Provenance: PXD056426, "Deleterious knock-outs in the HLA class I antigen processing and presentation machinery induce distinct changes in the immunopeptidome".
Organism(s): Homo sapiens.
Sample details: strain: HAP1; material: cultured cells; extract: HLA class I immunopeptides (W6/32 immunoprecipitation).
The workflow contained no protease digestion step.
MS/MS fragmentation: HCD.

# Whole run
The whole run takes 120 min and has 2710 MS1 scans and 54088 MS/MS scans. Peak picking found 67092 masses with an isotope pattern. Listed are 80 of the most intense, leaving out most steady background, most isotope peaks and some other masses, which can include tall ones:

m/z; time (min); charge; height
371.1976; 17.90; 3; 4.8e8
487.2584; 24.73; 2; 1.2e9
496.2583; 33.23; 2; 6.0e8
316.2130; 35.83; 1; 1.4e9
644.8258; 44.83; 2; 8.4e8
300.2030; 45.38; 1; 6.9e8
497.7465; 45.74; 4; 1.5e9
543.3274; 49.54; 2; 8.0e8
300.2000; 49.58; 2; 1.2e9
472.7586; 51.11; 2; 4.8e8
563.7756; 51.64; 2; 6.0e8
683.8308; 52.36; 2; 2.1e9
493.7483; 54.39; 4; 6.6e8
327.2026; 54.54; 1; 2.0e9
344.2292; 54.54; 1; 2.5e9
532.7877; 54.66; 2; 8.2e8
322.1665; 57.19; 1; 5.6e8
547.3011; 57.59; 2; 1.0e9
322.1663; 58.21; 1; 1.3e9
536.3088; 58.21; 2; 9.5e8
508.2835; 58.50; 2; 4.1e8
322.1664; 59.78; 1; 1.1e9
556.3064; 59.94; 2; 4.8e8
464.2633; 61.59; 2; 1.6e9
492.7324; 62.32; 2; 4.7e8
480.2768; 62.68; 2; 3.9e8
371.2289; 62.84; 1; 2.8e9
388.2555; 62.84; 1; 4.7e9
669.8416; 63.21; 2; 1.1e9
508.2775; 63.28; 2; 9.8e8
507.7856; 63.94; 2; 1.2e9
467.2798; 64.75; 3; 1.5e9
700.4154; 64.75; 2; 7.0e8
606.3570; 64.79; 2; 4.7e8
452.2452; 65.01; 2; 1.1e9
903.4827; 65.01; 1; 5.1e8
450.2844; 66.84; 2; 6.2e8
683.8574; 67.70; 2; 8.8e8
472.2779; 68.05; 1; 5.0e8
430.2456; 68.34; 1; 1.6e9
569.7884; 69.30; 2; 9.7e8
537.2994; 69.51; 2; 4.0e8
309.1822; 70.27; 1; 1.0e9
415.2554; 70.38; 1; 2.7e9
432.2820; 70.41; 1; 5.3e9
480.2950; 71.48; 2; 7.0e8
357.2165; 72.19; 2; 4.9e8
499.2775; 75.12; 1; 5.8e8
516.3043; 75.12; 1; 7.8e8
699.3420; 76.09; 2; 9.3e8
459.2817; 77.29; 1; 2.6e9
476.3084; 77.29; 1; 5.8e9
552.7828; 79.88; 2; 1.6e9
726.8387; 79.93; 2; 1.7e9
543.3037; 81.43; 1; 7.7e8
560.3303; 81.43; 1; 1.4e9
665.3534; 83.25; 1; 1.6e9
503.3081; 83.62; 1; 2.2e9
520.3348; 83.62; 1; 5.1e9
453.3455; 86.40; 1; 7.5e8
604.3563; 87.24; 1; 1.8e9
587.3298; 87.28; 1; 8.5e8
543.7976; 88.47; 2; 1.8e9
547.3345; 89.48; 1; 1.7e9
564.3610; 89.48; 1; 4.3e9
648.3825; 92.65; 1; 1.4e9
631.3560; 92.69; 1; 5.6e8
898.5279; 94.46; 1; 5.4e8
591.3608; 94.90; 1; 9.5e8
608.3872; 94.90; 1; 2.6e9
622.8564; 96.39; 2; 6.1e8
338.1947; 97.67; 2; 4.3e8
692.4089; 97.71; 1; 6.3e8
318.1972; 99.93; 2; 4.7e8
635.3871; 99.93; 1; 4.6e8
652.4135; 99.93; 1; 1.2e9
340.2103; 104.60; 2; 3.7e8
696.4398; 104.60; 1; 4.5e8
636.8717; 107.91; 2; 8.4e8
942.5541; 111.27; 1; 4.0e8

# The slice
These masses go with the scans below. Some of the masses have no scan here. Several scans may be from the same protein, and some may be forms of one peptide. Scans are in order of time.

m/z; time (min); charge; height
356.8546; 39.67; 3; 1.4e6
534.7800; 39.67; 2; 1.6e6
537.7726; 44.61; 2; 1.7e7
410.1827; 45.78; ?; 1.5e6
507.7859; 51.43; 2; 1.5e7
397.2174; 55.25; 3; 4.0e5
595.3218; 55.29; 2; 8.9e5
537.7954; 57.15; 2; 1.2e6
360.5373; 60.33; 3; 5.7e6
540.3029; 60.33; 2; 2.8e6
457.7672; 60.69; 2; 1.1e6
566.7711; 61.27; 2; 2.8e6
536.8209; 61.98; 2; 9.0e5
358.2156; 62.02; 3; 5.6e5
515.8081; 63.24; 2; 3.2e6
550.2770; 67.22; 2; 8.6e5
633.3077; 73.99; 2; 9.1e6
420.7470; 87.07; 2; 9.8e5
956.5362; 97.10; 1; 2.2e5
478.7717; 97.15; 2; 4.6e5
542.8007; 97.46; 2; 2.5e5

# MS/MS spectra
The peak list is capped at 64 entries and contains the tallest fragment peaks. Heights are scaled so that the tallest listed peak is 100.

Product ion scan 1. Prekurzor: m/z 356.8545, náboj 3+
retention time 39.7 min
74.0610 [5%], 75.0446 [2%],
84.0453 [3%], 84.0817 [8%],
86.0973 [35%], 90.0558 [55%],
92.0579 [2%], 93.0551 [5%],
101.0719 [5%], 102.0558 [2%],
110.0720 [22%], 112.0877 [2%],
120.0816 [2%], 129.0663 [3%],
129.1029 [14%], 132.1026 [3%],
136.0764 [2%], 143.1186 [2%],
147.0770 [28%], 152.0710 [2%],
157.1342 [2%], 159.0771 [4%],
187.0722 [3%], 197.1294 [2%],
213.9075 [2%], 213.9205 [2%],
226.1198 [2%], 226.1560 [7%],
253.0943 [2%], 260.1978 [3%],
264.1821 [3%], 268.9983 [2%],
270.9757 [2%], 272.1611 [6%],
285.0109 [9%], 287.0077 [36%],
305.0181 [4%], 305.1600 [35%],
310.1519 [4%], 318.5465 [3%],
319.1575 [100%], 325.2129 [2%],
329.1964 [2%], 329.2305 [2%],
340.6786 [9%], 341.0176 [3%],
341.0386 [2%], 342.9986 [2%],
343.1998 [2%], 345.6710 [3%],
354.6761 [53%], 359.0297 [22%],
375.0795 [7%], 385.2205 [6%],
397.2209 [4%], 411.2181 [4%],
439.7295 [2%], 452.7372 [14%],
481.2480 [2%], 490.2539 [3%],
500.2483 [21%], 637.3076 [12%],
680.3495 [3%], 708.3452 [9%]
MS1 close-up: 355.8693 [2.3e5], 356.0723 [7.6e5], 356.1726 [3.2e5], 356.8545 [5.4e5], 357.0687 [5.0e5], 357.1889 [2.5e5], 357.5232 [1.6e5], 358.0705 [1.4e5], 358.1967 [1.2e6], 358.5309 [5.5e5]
Top hit: RLDDHALTGA (99%)
Fragment ions:
mz,ion
90.0558,y1
147.0770,y2
385.2205,b3
500.2483,b4
637.3076,b5
319.1575,b5++
708.3452,b6
354.6761,b6++
411.2181,b7++
490.2539,b9++
129.0663,y2-H2O
343.1998,y4-H2O
310.1519,b5-H2O++
345.6710,b6-H2O++
452.7372,b8-H2O++
481.2480,b9-H2O++
680.3495,a6
159.0771,int. TG
253.0943,int. DH
272.1611,int. LTG
74.0610,imm. T
86.0973,imm. L/I
110.0720,imm. H
112.0877,imm. R-NH3

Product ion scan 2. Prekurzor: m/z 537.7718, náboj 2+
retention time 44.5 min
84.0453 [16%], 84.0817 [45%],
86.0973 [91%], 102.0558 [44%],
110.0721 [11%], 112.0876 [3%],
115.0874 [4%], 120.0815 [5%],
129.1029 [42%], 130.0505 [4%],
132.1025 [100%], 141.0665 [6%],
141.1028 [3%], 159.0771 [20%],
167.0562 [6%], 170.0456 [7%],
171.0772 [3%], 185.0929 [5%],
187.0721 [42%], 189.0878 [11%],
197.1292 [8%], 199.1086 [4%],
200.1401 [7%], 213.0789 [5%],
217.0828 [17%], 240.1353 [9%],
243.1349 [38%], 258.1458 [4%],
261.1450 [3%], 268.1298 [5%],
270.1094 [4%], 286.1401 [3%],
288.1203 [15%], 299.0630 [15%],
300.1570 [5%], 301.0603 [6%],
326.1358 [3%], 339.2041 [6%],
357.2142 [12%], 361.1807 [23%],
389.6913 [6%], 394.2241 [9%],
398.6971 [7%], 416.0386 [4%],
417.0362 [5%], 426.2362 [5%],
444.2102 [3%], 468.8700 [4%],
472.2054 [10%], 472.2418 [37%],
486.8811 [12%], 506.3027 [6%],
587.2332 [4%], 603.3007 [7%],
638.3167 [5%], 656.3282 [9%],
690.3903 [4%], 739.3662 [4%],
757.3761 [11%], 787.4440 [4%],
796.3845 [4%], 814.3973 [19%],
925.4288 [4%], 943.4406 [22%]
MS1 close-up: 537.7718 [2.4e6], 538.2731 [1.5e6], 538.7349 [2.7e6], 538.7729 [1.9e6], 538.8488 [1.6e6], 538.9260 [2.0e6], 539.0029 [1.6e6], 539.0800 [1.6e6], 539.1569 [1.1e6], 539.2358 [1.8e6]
Top hit: KEVDPSTGEL (99%)
Fragment ions:
mz,ion
132.1025,y1
261.1450,y2
603.3007,y6
258.1458,b2
357.2142,b3
472.2418,b4
656.3282,b6
757.3761,b7
814.3973,b8
943.4406,b9
243.1349,y2-H2O
300.1570,y3-H2O
240.1353,b2-H2O
339.2041,b3-H2O
638.3167,b6-H2O
739.3662,b7-H2O
796.3845,b8-H2O
398.6971,b8-H2O++
925.4288,b9-H2O
141.0665,int. TG-H2O
159.0771,int. TG
171.0772,int. ST-H2O
185.0929,int. PS
187.0721,int. GE
189.0878,int. ST
268.1298,int. PST-H2O
286.1401,int. PST
472.2054,int. PSTGE
84.0453,imm. E-H2O
84.0817,imm. K-NH3
86.0973,imm. L/I
102.0558,imm. E
Likely co-fragmented peptide: SEAPPSKM(ox)VL (2+), giving b2 217.0828, b3 288.1203, y4 506.3027, y6 690.3903, y7 787.4440

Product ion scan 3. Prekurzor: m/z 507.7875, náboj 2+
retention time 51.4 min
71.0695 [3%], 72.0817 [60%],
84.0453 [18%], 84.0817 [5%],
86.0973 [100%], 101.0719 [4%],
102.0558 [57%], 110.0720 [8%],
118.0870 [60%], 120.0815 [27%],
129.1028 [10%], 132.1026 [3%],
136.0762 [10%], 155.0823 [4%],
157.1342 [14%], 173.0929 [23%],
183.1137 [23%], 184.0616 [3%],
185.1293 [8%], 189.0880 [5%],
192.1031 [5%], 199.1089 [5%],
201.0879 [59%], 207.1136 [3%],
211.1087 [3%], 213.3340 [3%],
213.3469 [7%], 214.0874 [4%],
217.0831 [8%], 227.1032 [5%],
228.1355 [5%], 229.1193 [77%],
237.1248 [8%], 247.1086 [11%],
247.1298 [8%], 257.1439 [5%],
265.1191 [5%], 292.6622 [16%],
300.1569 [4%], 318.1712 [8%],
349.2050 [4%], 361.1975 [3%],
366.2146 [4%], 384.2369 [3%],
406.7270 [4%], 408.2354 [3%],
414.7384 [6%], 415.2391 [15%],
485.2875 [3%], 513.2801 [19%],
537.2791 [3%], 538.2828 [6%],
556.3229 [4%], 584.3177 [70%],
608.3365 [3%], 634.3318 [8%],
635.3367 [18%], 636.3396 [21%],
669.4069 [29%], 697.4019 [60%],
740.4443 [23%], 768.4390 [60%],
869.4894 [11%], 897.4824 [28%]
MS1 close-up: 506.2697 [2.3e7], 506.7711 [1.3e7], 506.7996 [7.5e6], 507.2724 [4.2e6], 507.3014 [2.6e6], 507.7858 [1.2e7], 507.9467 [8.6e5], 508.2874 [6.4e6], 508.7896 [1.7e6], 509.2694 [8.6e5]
Top hit: RVQEAIAEV (99%)
Fragment ions:
mz,ion
118.0870,y1
247.1298,y2
318.1712,y3
384.2369,b3
513.2801,b4
257.1439,b4++
584.3177,b5
292.6622,b5++
697.4019,b6
349.2050,b6++
768.4390,b7
897.4824,b8
229.1193,y2-H2O
300.1569,y3-H2O
485.2875,a4
556.3229,a5
669.4069,a6
740.4443,a7
869.4894,a8
157.1342,int. AI-CO
173.0929,int. EA-CO
185.1293,int. AI
201.0879,int. EA
228.1355,int. VQ
72.0817,imm. V
84.0453,imm. E-H2O
86.0973,imm. L/I
101.0719,imm. Q
102.0558,imm. E

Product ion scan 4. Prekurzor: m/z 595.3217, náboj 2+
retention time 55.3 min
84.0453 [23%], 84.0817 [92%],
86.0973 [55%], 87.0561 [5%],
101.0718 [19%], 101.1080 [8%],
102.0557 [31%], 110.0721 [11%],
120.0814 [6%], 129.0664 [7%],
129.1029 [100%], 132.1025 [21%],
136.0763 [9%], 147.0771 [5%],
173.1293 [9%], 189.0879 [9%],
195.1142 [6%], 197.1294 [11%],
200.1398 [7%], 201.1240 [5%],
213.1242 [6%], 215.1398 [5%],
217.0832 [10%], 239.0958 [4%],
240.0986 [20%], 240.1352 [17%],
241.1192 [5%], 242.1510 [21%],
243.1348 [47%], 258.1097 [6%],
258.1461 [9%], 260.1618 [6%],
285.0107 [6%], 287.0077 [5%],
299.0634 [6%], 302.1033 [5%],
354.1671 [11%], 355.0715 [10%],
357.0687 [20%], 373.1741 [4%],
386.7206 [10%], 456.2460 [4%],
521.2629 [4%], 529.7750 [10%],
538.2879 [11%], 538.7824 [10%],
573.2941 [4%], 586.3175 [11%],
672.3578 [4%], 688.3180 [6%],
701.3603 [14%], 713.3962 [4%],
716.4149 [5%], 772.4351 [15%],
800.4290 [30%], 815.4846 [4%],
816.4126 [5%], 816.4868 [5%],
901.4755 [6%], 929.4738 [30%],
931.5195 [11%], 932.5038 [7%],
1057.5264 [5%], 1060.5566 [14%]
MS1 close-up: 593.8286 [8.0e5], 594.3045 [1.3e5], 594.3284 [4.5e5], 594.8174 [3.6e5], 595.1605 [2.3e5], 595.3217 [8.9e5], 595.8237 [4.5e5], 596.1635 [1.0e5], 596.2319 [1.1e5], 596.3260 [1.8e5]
Top hit: KESVEDKLEL (99%)
Fragment ions:
mz,ion
132.1025,y1
932.5038,y8
258.1461,b2
573.2941,b5
688.3180,b6
816.4126,b7
529.7750,b9++
243.1348,y2-H2O
240.1352,b2-H2O
241.1192,b2-NH3
456.2460,b8-H2O++
521.2629,b9-NH3++
101.1080,a1
586.3175,precursor-H2O++
373.1741,int. EDK
84.0453,imm. E-H2O
84.0817,imm. K-NH3
86.0973,imm. L/I
102.0557,imm. E

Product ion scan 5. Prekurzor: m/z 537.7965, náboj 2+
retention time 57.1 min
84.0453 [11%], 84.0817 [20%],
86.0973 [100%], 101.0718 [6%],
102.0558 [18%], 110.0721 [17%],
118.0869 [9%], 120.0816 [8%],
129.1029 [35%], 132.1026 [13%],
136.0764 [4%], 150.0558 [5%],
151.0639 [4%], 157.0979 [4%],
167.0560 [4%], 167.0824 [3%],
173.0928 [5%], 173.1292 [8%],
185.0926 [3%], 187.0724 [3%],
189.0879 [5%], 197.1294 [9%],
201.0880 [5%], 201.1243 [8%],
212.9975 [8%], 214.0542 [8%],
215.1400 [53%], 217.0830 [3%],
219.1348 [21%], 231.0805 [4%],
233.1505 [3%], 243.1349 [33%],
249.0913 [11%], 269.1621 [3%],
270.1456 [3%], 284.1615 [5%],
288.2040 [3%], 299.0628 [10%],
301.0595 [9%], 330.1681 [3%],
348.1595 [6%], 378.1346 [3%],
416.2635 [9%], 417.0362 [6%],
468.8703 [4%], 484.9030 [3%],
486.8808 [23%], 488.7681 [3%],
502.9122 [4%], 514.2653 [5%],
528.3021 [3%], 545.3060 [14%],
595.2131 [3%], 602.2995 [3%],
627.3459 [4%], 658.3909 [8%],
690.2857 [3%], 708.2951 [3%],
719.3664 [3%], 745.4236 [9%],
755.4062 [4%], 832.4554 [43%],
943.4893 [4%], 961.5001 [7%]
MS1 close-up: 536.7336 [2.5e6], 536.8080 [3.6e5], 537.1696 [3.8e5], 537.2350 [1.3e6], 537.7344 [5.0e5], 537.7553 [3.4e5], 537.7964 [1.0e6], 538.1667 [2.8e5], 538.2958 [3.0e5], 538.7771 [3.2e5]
Top hit: LESSIEQRL (99%)
Fragment ions:
mz,ion
132.1026,y1
288.2040,y2
416.2635,y3
545.3060,y4
658.3909,y5
745.4236,y6
832.4554,y7
961.5001,y8
243.1349,b2
330.1681,b3
943.4893,b8
215.1400,a2
173.1292,int. SI-CO
189.0879,int. ES-CO
201.1243,int. SI
217.0830,int. ES
84.0453,imm. E-H2O
86.0973,imm. L/I
101.0718,imm. Q
102.0558,imm. E

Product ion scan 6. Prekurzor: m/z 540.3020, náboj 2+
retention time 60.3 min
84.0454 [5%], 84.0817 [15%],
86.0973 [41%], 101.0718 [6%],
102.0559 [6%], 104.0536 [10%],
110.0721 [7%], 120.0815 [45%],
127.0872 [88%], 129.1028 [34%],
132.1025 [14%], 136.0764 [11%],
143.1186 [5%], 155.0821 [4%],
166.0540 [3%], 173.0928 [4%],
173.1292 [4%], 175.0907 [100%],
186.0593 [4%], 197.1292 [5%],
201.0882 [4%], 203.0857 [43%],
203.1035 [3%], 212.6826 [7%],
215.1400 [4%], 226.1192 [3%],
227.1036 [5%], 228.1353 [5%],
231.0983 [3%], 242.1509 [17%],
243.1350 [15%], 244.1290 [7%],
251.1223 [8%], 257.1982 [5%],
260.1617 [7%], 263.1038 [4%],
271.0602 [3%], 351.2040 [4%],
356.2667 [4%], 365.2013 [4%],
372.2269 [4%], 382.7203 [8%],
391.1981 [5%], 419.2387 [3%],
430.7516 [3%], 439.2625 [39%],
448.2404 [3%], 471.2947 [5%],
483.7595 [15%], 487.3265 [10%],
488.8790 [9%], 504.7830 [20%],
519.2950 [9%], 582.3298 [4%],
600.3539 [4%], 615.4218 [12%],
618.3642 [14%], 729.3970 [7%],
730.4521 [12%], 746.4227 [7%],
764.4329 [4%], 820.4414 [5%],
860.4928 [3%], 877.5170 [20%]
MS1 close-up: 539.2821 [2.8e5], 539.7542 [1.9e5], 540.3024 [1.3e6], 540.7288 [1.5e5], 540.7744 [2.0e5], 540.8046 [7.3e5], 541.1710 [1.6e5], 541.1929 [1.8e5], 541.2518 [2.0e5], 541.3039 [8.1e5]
Top hit: AMFDKKVQL (99%)
Fragment ions:
mz,ion
132.1025,y1
260.1617,y2
487.3265,y4
615.4218,y5
730.4521,y6
877.5170,y7
439.2625,y7++
504.7830,y8++
203.0857,b2
820.4414,b7
242.1509,y2-H2O
243.1350,y2-NH3
860.4928,y7-NH3
430.7516,y7-NH3++
175.0907,a2
228.1353,int. VQ
244.1290,int. DK
257.1982,int. KK
263.1038,int. FD
356.2667,int. KKV
372.2269,int. DKK
391.1981,int. FDK
471.2947,int. DKKV
519.2950,int. FDKK
84.0454,imm. Q-NH3
84.0817,imm. K-NH3
86.0973,imm. L/I
101.0718,imm. Q
104.0536,imm. M
120.0815,imm. F

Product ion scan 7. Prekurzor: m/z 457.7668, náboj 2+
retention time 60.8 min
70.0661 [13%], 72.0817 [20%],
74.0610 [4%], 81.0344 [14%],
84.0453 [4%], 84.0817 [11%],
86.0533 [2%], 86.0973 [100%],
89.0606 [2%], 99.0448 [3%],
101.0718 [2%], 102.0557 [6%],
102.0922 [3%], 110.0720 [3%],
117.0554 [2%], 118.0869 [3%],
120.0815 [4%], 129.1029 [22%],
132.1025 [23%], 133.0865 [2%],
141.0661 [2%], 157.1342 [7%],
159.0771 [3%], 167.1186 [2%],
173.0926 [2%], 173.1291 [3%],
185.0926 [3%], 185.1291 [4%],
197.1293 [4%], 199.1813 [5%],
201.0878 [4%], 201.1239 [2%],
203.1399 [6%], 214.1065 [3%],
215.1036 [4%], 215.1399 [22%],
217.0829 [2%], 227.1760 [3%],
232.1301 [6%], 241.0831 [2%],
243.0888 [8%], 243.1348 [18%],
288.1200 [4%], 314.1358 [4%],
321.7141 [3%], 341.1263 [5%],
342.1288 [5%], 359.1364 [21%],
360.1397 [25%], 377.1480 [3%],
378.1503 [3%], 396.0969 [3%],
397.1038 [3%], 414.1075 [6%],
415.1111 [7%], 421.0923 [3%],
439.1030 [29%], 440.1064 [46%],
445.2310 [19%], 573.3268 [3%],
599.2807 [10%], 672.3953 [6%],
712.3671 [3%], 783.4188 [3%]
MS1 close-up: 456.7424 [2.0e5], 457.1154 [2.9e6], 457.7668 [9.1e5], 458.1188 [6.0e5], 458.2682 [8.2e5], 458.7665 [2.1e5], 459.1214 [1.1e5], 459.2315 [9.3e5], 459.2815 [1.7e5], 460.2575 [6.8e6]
Top hit: LEVKPSEL (85%) / something unlisted (15%)
Fragment ions:
mz,ion
132.1025,y1
445.2310,y4
573.3268,y5
672.3953,y6
243.1348,b2
215.1399,a2
314.1358,int. PSE
70.0661,imm. P
72.0817,imm. V
84.0453,imm. E-H2O
84.0817,imm. K-NH3
86.0973,imm. L/I
102.0557,imm. E

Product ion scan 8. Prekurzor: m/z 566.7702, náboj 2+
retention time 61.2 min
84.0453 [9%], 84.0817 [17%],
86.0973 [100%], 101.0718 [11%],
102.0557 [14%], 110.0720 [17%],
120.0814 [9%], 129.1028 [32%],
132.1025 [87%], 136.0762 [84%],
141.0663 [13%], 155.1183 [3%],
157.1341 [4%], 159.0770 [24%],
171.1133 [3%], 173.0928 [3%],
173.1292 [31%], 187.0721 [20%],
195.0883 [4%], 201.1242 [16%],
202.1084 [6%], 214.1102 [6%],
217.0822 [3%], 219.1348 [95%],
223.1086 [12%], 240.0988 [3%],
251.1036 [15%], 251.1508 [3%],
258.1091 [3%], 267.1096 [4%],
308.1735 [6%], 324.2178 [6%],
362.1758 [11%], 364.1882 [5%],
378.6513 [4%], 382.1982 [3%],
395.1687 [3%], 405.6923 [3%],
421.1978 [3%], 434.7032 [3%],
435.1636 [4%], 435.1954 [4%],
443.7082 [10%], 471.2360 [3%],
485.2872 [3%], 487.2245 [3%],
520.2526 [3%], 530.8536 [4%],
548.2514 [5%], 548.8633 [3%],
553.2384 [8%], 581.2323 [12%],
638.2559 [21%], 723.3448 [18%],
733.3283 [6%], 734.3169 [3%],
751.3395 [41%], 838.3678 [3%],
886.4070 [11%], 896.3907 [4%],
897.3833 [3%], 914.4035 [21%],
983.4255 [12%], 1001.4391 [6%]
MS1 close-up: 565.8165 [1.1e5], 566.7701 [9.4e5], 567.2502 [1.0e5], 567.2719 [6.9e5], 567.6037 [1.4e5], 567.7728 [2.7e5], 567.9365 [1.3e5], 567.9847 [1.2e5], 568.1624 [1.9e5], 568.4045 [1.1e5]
Top hit: GEQEHGLYSL (90%) / AAHEDGGIYSL (10%)
Fragment ions, assuming the first:
mz,ion
132.1025,y1
219.1348,y2
382.1982,y3
187.0721,b2
581.2323,b5
638.2559,b6
751.3395,b7
914.4035,b8
1001.4391,b9
201.1242,y2-H2O
364.1882,y3-H2O
733.3283,b7-H2O
734.3169,b7-NH3
896.3907,b8-H2O
897.3833,b8-NH3
983.4255,b9-H2O
159.0770,a2
553.2384,a5
723.3448,a7
886.4070,a8
171.1133,int. GL
195.0883,int. HG
223.1086,int. YS-CO
240.0988,int. EQ-H2O
251.1036,int. YS
258.1091,int. EQ
267.1096,int. EH
308.1735,int. HGL
395.1687,int. QEH
471.2360,int. HGLY
84.0453,imm. E-H2O
86.0973,imm. L/I
101.0718,imm. Q
102.0557,imm. E
110.0720,imm. H
136.0762,imm. Y

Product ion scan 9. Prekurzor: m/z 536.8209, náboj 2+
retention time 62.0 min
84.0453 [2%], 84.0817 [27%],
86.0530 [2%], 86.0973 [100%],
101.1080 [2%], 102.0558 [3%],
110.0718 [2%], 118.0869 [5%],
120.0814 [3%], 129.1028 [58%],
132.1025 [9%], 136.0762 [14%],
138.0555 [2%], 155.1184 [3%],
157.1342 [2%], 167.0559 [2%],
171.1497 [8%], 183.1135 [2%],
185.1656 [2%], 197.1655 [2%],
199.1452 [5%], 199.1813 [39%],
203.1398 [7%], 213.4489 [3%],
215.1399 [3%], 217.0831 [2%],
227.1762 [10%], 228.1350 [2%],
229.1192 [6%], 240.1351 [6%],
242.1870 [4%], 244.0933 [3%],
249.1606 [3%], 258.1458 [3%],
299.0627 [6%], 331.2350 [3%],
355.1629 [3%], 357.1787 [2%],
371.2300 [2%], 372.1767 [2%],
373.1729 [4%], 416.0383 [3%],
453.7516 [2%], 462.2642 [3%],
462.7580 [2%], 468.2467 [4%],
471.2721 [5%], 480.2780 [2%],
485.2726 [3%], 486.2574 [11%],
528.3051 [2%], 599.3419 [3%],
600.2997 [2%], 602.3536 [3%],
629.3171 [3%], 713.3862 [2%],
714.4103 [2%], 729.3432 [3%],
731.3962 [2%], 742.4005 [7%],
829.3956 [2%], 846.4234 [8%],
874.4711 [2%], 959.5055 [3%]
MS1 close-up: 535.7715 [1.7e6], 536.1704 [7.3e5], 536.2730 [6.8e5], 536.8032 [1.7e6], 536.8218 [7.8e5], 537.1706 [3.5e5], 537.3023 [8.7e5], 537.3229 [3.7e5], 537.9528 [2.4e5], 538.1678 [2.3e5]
Top hit: KEEEILKAL (95%)
Fragment ions:
mz,ion
132.1025,y1
203.1398,y2
331.2350,y3
258.1458,b2
629.3171,b5
742.4005,b6
471.2721,b8++
240.1351,b2-H2O
462.2642,b8-H2O++
462.7580,b8-NH3++
101.1080,a1
714.4103,a6
528.3051,precursor-NH3++
372.1767,int. EEI
84.0453,imm. E-H2O
84.0817,imm. K-NH3
86.0973,imm. L/I
102.0558,imm. E

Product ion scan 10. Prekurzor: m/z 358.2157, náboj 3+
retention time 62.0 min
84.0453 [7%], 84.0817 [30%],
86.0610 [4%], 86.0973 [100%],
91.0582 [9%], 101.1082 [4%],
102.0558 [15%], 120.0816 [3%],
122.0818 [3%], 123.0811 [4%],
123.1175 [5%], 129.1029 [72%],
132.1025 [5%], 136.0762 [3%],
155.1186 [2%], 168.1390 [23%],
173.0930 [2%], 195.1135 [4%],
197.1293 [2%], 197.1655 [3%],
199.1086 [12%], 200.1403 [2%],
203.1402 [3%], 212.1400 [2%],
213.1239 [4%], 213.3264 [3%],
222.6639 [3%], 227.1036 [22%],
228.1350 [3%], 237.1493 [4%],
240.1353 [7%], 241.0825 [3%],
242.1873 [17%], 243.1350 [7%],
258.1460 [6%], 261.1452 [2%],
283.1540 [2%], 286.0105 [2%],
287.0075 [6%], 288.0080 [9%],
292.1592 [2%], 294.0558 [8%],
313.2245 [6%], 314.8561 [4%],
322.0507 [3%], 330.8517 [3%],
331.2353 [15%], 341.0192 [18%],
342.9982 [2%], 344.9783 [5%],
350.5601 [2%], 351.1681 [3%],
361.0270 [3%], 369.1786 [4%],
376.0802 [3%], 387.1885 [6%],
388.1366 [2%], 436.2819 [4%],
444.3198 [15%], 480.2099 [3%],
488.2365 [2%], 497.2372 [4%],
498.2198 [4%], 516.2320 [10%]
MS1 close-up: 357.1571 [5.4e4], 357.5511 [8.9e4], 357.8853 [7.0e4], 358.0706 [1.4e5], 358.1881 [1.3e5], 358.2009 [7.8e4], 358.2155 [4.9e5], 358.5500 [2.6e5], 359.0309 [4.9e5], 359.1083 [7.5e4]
The same neutral mass as scan 9, at another charge and at about the same time. The peaks in common include that scan's b2, y1, y2 and y3.
Top hit: KEEEILKAL (99%)
Fragment ions:
mz,ion
132.1025,y1
203.1402,y2
331.2353,y3
444.3198,y4
222.6639,y4++
258.1460,b2
387.1885,b3
516.2320,b4
313.2245,y3-H2O
240.1353,b2-H2O
369.1786,b3-H2O
498.2198,b4-H2O
101.1082,a1
488.2365,a4
388.1366,int. EEE
84.0453,imm. E-H2O
84.0817,imm. K-NH3
86.0973,imm. L/I
102.0558,imm. E

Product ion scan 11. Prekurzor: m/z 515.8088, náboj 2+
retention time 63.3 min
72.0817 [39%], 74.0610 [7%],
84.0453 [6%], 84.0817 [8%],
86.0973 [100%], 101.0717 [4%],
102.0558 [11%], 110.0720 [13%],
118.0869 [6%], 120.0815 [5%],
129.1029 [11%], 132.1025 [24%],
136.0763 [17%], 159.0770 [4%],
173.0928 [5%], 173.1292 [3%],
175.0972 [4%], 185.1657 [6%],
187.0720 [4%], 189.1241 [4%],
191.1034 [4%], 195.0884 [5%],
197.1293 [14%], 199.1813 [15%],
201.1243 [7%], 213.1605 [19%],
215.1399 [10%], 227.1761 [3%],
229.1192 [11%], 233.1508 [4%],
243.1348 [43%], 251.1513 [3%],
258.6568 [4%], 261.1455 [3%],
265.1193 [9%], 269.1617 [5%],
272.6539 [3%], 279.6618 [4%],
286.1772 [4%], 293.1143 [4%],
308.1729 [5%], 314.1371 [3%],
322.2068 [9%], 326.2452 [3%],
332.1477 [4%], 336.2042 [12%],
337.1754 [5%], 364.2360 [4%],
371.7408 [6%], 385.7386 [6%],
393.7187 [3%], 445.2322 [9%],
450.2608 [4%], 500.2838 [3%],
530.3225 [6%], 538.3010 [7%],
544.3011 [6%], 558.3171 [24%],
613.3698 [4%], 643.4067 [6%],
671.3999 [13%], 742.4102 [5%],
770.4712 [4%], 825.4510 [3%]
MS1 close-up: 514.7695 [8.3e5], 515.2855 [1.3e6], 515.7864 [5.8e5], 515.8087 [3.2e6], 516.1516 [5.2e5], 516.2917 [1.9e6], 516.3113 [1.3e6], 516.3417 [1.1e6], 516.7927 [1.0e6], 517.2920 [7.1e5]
Top hit: LLHGHIVEL (70%) / ITETILVEL (15%) / something unlisted (15%)
Fragment ions, assuming the first:
mz,ion
132.1025,y1
261.1455,y2
227.1761,b2
364.2360,b3
558.3171,b5
279.6618,b5++
671.3999,b6
336.2042,b6++
770.4712,b7
385.7386,b7++
450.2608,b8++
243.1348,y2-H2O
393.7187,y7-H2O++
199.1813,a2
530.3225,a5
643.4067,a6
185.1657,int. IV-CO
195.0884,int. HG
201.1243,int. VE-CO
213.1605,int. IV
229.1192,int. VE
251.1513,int. LH
308.1729,int. LHG
332.1477,int. HGH
445.2322,int. LHGH
72.0817,imm. V
84.0453,imm. E-H2O
86.0973,imm. L/I
102.0558,imm. E
110.0720,imm. H

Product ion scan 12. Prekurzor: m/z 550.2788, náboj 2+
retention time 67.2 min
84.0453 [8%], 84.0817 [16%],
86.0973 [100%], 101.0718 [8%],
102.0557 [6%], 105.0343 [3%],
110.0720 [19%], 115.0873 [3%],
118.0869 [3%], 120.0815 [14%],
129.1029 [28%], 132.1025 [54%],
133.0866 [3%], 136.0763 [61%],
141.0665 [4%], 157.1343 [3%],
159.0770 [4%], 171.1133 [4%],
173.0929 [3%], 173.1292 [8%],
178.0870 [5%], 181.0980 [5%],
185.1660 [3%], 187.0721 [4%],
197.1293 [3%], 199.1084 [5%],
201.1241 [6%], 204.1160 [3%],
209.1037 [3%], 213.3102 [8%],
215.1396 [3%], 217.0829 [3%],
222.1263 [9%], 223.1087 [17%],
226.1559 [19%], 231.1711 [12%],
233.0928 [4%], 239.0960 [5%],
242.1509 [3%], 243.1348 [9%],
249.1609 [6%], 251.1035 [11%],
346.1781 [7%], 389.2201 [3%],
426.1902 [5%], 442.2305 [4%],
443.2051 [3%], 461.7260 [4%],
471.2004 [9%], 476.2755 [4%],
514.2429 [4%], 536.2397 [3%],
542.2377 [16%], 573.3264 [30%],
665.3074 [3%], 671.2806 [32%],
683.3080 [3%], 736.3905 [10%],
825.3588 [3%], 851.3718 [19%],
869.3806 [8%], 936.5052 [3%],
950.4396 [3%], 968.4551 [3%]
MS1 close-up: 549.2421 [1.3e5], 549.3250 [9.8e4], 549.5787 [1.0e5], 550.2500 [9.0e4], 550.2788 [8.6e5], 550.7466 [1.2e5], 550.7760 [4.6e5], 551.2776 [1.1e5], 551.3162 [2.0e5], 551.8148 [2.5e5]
Top hit: GEFHAEPTVI (99%)
Fragment ions:
mz,ion
132.1025,y1
231.1711,y2
187.0721,b2
471.2004,b4
542.2377,b5
671.2806,b6
869.3806,b8
968.4551,b9
851.3718,b8-H2O
426.1902,b8-H2O++
950.4396,b9-H2O
159.0770,a2
443.2051,a4
514.2429,a5
171.1133,int. PT-CO
173.1292,int. TV-CO
181.0980,int. PT-H2O
199.1084,int. PT
201.1241,int. TV
209.1037,int. HA
84.0453,imm. E-H2O
86.0973,imm. L/I
102.0557,imm. E
110.0720,imm. H
120.0815,imm. F

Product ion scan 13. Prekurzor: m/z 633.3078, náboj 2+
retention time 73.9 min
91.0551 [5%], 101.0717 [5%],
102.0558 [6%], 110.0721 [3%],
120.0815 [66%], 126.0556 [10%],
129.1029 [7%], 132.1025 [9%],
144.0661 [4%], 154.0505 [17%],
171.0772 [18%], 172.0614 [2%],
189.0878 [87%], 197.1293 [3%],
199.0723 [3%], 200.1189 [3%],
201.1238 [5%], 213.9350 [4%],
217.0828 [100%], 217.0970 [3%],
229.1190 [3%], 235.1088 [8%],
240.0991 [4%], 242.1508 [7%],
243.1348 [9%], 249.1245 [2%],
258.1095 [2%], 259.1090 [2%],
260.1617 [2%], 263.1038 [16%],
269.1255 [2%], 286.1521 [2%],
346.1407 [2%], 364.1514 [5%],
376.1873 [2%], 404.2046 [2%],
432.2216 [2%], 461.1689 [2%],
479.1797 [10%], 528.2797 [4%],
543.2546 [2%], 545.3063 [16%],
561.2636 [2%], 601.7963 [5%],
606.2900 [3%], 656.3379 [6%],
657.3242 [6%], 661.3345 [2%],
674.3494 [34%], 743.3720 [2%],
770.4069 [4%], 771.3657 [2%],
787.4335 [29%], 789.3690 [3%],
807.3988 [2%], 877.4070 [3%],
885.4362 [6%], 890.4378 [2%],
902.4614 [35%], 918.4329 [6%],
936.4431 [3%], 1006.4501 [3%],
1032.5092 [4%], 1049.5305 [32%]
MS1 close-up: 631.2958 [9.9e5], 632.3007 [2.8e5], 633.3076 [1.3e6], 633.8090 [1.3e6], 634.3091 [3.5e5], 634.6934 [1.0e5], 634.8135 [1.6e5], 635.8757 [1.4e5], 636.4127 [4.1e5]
Top hit: SEFDIEREQL (99%)
Fragment ions:
mz,ion
132.1025,y1
260.1617,y2
545.3063,y4
674.3494,y5
787.4335,y6
902.4614,y7
1049.5305,y8
217.0828,b2
364.1514,b3
479.1797,b4
877.4070,b7
1006.4501,b8
242.1508,y2-H2O
243.1348,y2-NH3
528.2797,y4-NH3
656.3379,y5-H2O
657.3242,y5-NH3
770.4069,y6-NH3
885.4362,y7-NH3
1032.5092,y8-NH3
199.0723,b2-H2O
346.1407,b3-H2O
461.1689,b4-H2O
189.0878,a2
201.1238,int. DI-CO
229.1190,int. DI
235.1088,int. FD-CO
240.0991,int. EQ-H2O
258.1095,int. EQ
263.1038,int. FD
286.1521,int. ER
376.1873,int. FDI
543.2546,int. EREQ
101.0717,imm. Q
102.0558,imm. E
120.0815,imm. F

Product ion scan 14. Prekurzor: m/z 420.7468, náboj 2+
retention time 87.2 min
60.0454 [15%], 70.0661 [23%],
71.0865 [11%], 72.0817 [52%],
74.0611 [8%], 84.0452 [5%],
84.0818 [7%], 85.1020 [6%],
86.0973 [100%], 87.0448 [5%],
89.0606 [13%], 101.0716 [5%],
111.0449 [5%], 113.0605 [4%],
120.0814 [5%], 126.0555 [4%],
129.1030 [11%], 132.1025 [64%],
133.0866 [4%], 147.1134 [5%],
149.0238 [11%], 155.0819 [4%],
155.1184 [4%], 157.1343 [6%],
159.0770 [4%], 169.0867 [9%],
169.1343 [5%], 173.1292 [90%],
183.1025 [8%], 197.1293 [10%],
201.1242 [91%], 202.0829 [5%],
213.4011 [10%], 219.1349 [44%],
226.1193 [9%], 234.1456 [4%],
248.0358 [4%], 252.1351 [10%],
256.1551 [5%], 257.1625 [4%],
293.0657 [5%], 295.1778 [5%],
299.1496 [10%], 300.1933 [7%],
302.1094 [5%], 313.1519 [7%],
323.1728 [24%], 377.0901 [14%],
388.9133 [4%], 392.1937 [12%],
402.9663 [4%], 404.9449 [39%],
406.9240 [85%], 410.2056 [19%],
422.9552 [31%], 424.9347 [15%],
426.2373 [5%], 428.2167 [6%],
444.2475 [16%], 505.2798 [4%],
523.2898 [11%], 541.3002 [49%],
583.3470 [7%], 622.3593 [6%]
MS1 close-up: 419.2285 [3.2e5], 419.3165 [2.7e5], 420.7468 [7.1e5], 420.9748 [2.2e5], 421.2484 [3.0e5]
Top hit: SLVPPGASL (98%)
Fragment ions:
mz,ion
132.1025,y1
219.1349,y2
444.2475,y5
541.3002,y6
201.1242,b2
300.1933,b3
622.3593,b7
426.2373,y5-H2O
523.2898,y6-H2O
60.0454,a1
173.1292,a2
155.0819,int. PG
159.0770,int. AS
169.1343,int. VP-CO
197.1293,int. VP
226.1193,int. PGA
252.1351,int. PPG
313.1519,int. PGAS
323.1728,int. PPGA
410.2056,int. PPGAS
70.0661,imm. P
72.0817,imm. V
86.0973,imm. L/I

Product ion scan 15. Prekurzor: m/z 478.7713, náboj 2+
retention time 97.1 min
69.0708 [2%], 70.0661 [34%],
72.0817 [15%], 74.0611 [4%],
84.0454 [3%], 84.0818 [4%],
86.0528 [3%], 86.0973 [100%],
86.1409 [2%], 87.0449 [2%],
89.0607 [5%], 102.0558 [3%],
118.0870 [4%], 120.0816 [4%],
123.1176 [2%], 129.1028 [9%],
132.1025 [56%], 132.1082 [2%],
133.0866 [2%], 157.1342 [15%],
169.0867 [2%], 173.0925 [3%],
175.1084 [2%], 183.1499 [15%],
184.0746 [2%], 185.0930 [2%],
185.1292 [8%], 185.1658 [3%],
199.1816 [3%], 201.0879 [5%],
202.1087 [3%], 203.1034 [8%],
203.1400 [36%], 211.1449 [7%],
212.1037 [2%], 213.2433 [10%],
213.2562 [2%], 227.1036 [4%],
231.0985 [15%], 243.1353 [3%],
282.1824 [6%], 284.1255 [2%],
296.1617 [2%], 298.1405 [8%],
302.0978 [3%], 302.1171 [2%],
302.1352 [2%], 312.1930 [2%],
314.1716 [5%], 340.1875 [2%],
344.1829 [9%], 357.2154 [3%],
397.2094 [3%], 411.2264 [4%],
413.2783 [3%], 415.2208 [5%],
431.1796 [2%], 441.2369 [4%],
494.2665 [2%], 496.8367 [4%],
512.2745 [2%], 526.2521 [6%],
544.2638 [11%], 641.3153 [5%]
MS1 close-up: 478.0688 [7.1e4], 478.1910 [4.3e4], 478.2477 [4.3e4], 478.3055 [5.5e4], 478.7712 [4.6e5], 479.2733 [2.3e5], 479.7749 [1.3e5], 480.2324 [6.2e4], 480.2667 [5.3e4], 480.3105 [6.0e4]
Top hit: TELAEPIAI (99%)
Fragment ions:
mz,ion
132.1025,y1
203.1400,y2
413.2783,y4
231.0985,b2
344.1829,b3
415.2208,b4
544.2638,b5
641.3153,b6
185.1292,y2-H2O
397.2094,b4-H2O
526.2521,b5-H2O
74.0611,a1
203.1034,a2
173.0925,int. AE-CO
183.1499,int. PI-CO
201.0879,int. AE
211.1449,int. PI
227.1036,int. EP
243.1353,int. EL
282.1824,int. PIA
296.1617,int. ELA-H2O
298.1405,int. AEP
314.1716,int. ELA
340.1875,int. EPI
411.2264,int. LAEP
70.0661,imm. P
84.0454,imm. E-H2O
86.0973,imm. L/I
102.0558,imm. E

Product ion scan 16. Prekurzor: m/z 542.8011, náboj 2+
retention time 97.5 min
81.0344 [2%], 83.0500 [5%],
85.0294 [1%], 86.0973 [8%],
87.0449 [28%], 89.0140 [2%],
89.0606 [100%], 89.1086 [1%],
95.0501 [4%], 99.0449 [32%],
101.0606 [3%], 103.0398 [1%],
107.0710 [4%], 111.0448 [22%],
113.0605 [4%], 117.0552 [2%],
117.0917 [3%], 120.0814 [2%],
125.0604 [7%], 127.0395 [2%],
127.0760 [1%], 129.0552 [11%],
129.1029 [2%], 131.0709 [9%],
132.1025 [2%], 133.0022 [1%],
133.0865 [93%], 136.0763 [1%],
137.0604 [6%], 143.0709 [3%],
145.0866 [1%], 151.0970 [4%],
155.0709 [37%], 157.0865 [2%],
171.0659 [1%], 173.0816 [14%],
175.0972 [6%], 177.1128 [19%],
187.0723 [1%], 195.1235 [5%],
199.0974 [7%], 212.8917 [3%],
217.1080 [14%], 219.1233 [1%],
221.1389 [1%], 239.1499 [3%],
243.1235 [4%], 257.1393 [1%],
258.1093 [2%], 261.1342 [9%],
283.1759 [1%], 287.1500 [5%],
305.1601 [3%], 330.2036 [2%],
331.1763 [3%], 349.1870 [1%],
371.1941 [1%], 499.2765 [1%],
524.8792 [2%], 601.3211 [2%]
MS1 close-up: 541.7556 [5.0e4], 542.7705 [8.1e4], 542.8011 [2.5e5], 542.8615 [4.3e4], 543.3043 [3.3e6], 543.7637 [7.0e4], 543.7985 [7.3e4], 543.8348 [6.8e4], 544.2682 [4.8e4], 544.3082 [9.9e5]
Top hit: GEALLPSSPTL (90%)
Fragment ions:
mz,ion
132.1025,y1
330.2036,y3
601.3211,y6
187.0723,b2
258.1093,b3
371.1941,b4
86.0973,imm. L/I

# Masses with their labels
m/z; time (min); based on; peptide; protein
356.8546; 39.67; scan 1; RLDDHALTGA; TBL3
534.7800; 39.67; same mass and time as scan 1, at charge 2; RLDDHALTGA; TBL3
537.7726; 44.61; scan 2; KEVDPSTGEL; SQSTM1
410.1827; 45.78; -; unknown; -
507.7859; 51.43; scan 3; RVQEAIAEV; GPAM
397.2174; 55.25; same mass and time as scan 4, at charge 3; KESVEDKLEL; THOC7
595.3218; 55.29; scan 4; KESVEDKLEL; THOC7
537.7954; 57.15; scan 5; LESSIEQRL; SMG1
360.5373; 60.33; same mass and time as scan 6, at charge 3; AMFDKKVQL; SYNM
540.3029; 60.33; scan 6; AMFDKKVQL; SYNM
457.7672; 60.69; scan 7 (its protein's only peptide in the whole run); LEVKPSEL; RAD51C (rests on one peptide)
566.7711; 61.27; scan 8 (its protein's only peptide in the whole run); GEQEHGLYSL; DEDD (rests on one peptide)
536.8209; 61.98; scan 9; KEEEILKAL; POP1
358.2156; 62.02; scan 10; KEEEILKAL; POP1
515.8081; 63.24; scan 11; LLHGHIVEL (uncertain); GPAM, if the peptide is right
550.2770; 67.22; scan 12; GEFHAEPTVI; SYNM
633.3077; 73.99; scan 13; SEFDIEREQL; CTTNBP2NL
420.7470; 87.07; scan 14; SLVPPGASL; AKAP13
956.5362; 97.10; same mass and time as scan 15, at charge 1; TELAEPIAI; EPRS1
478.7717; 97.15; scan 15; TELAEPIAI; EPRS1
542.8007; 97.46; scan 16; GEALLPSSPTL; BRF1

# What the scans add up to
- Scans 6 and 12: 2 peptides of Synemin (SYNM, O15061). These scans cover residues 914-923 and 1524-1532 of its 1565 residues.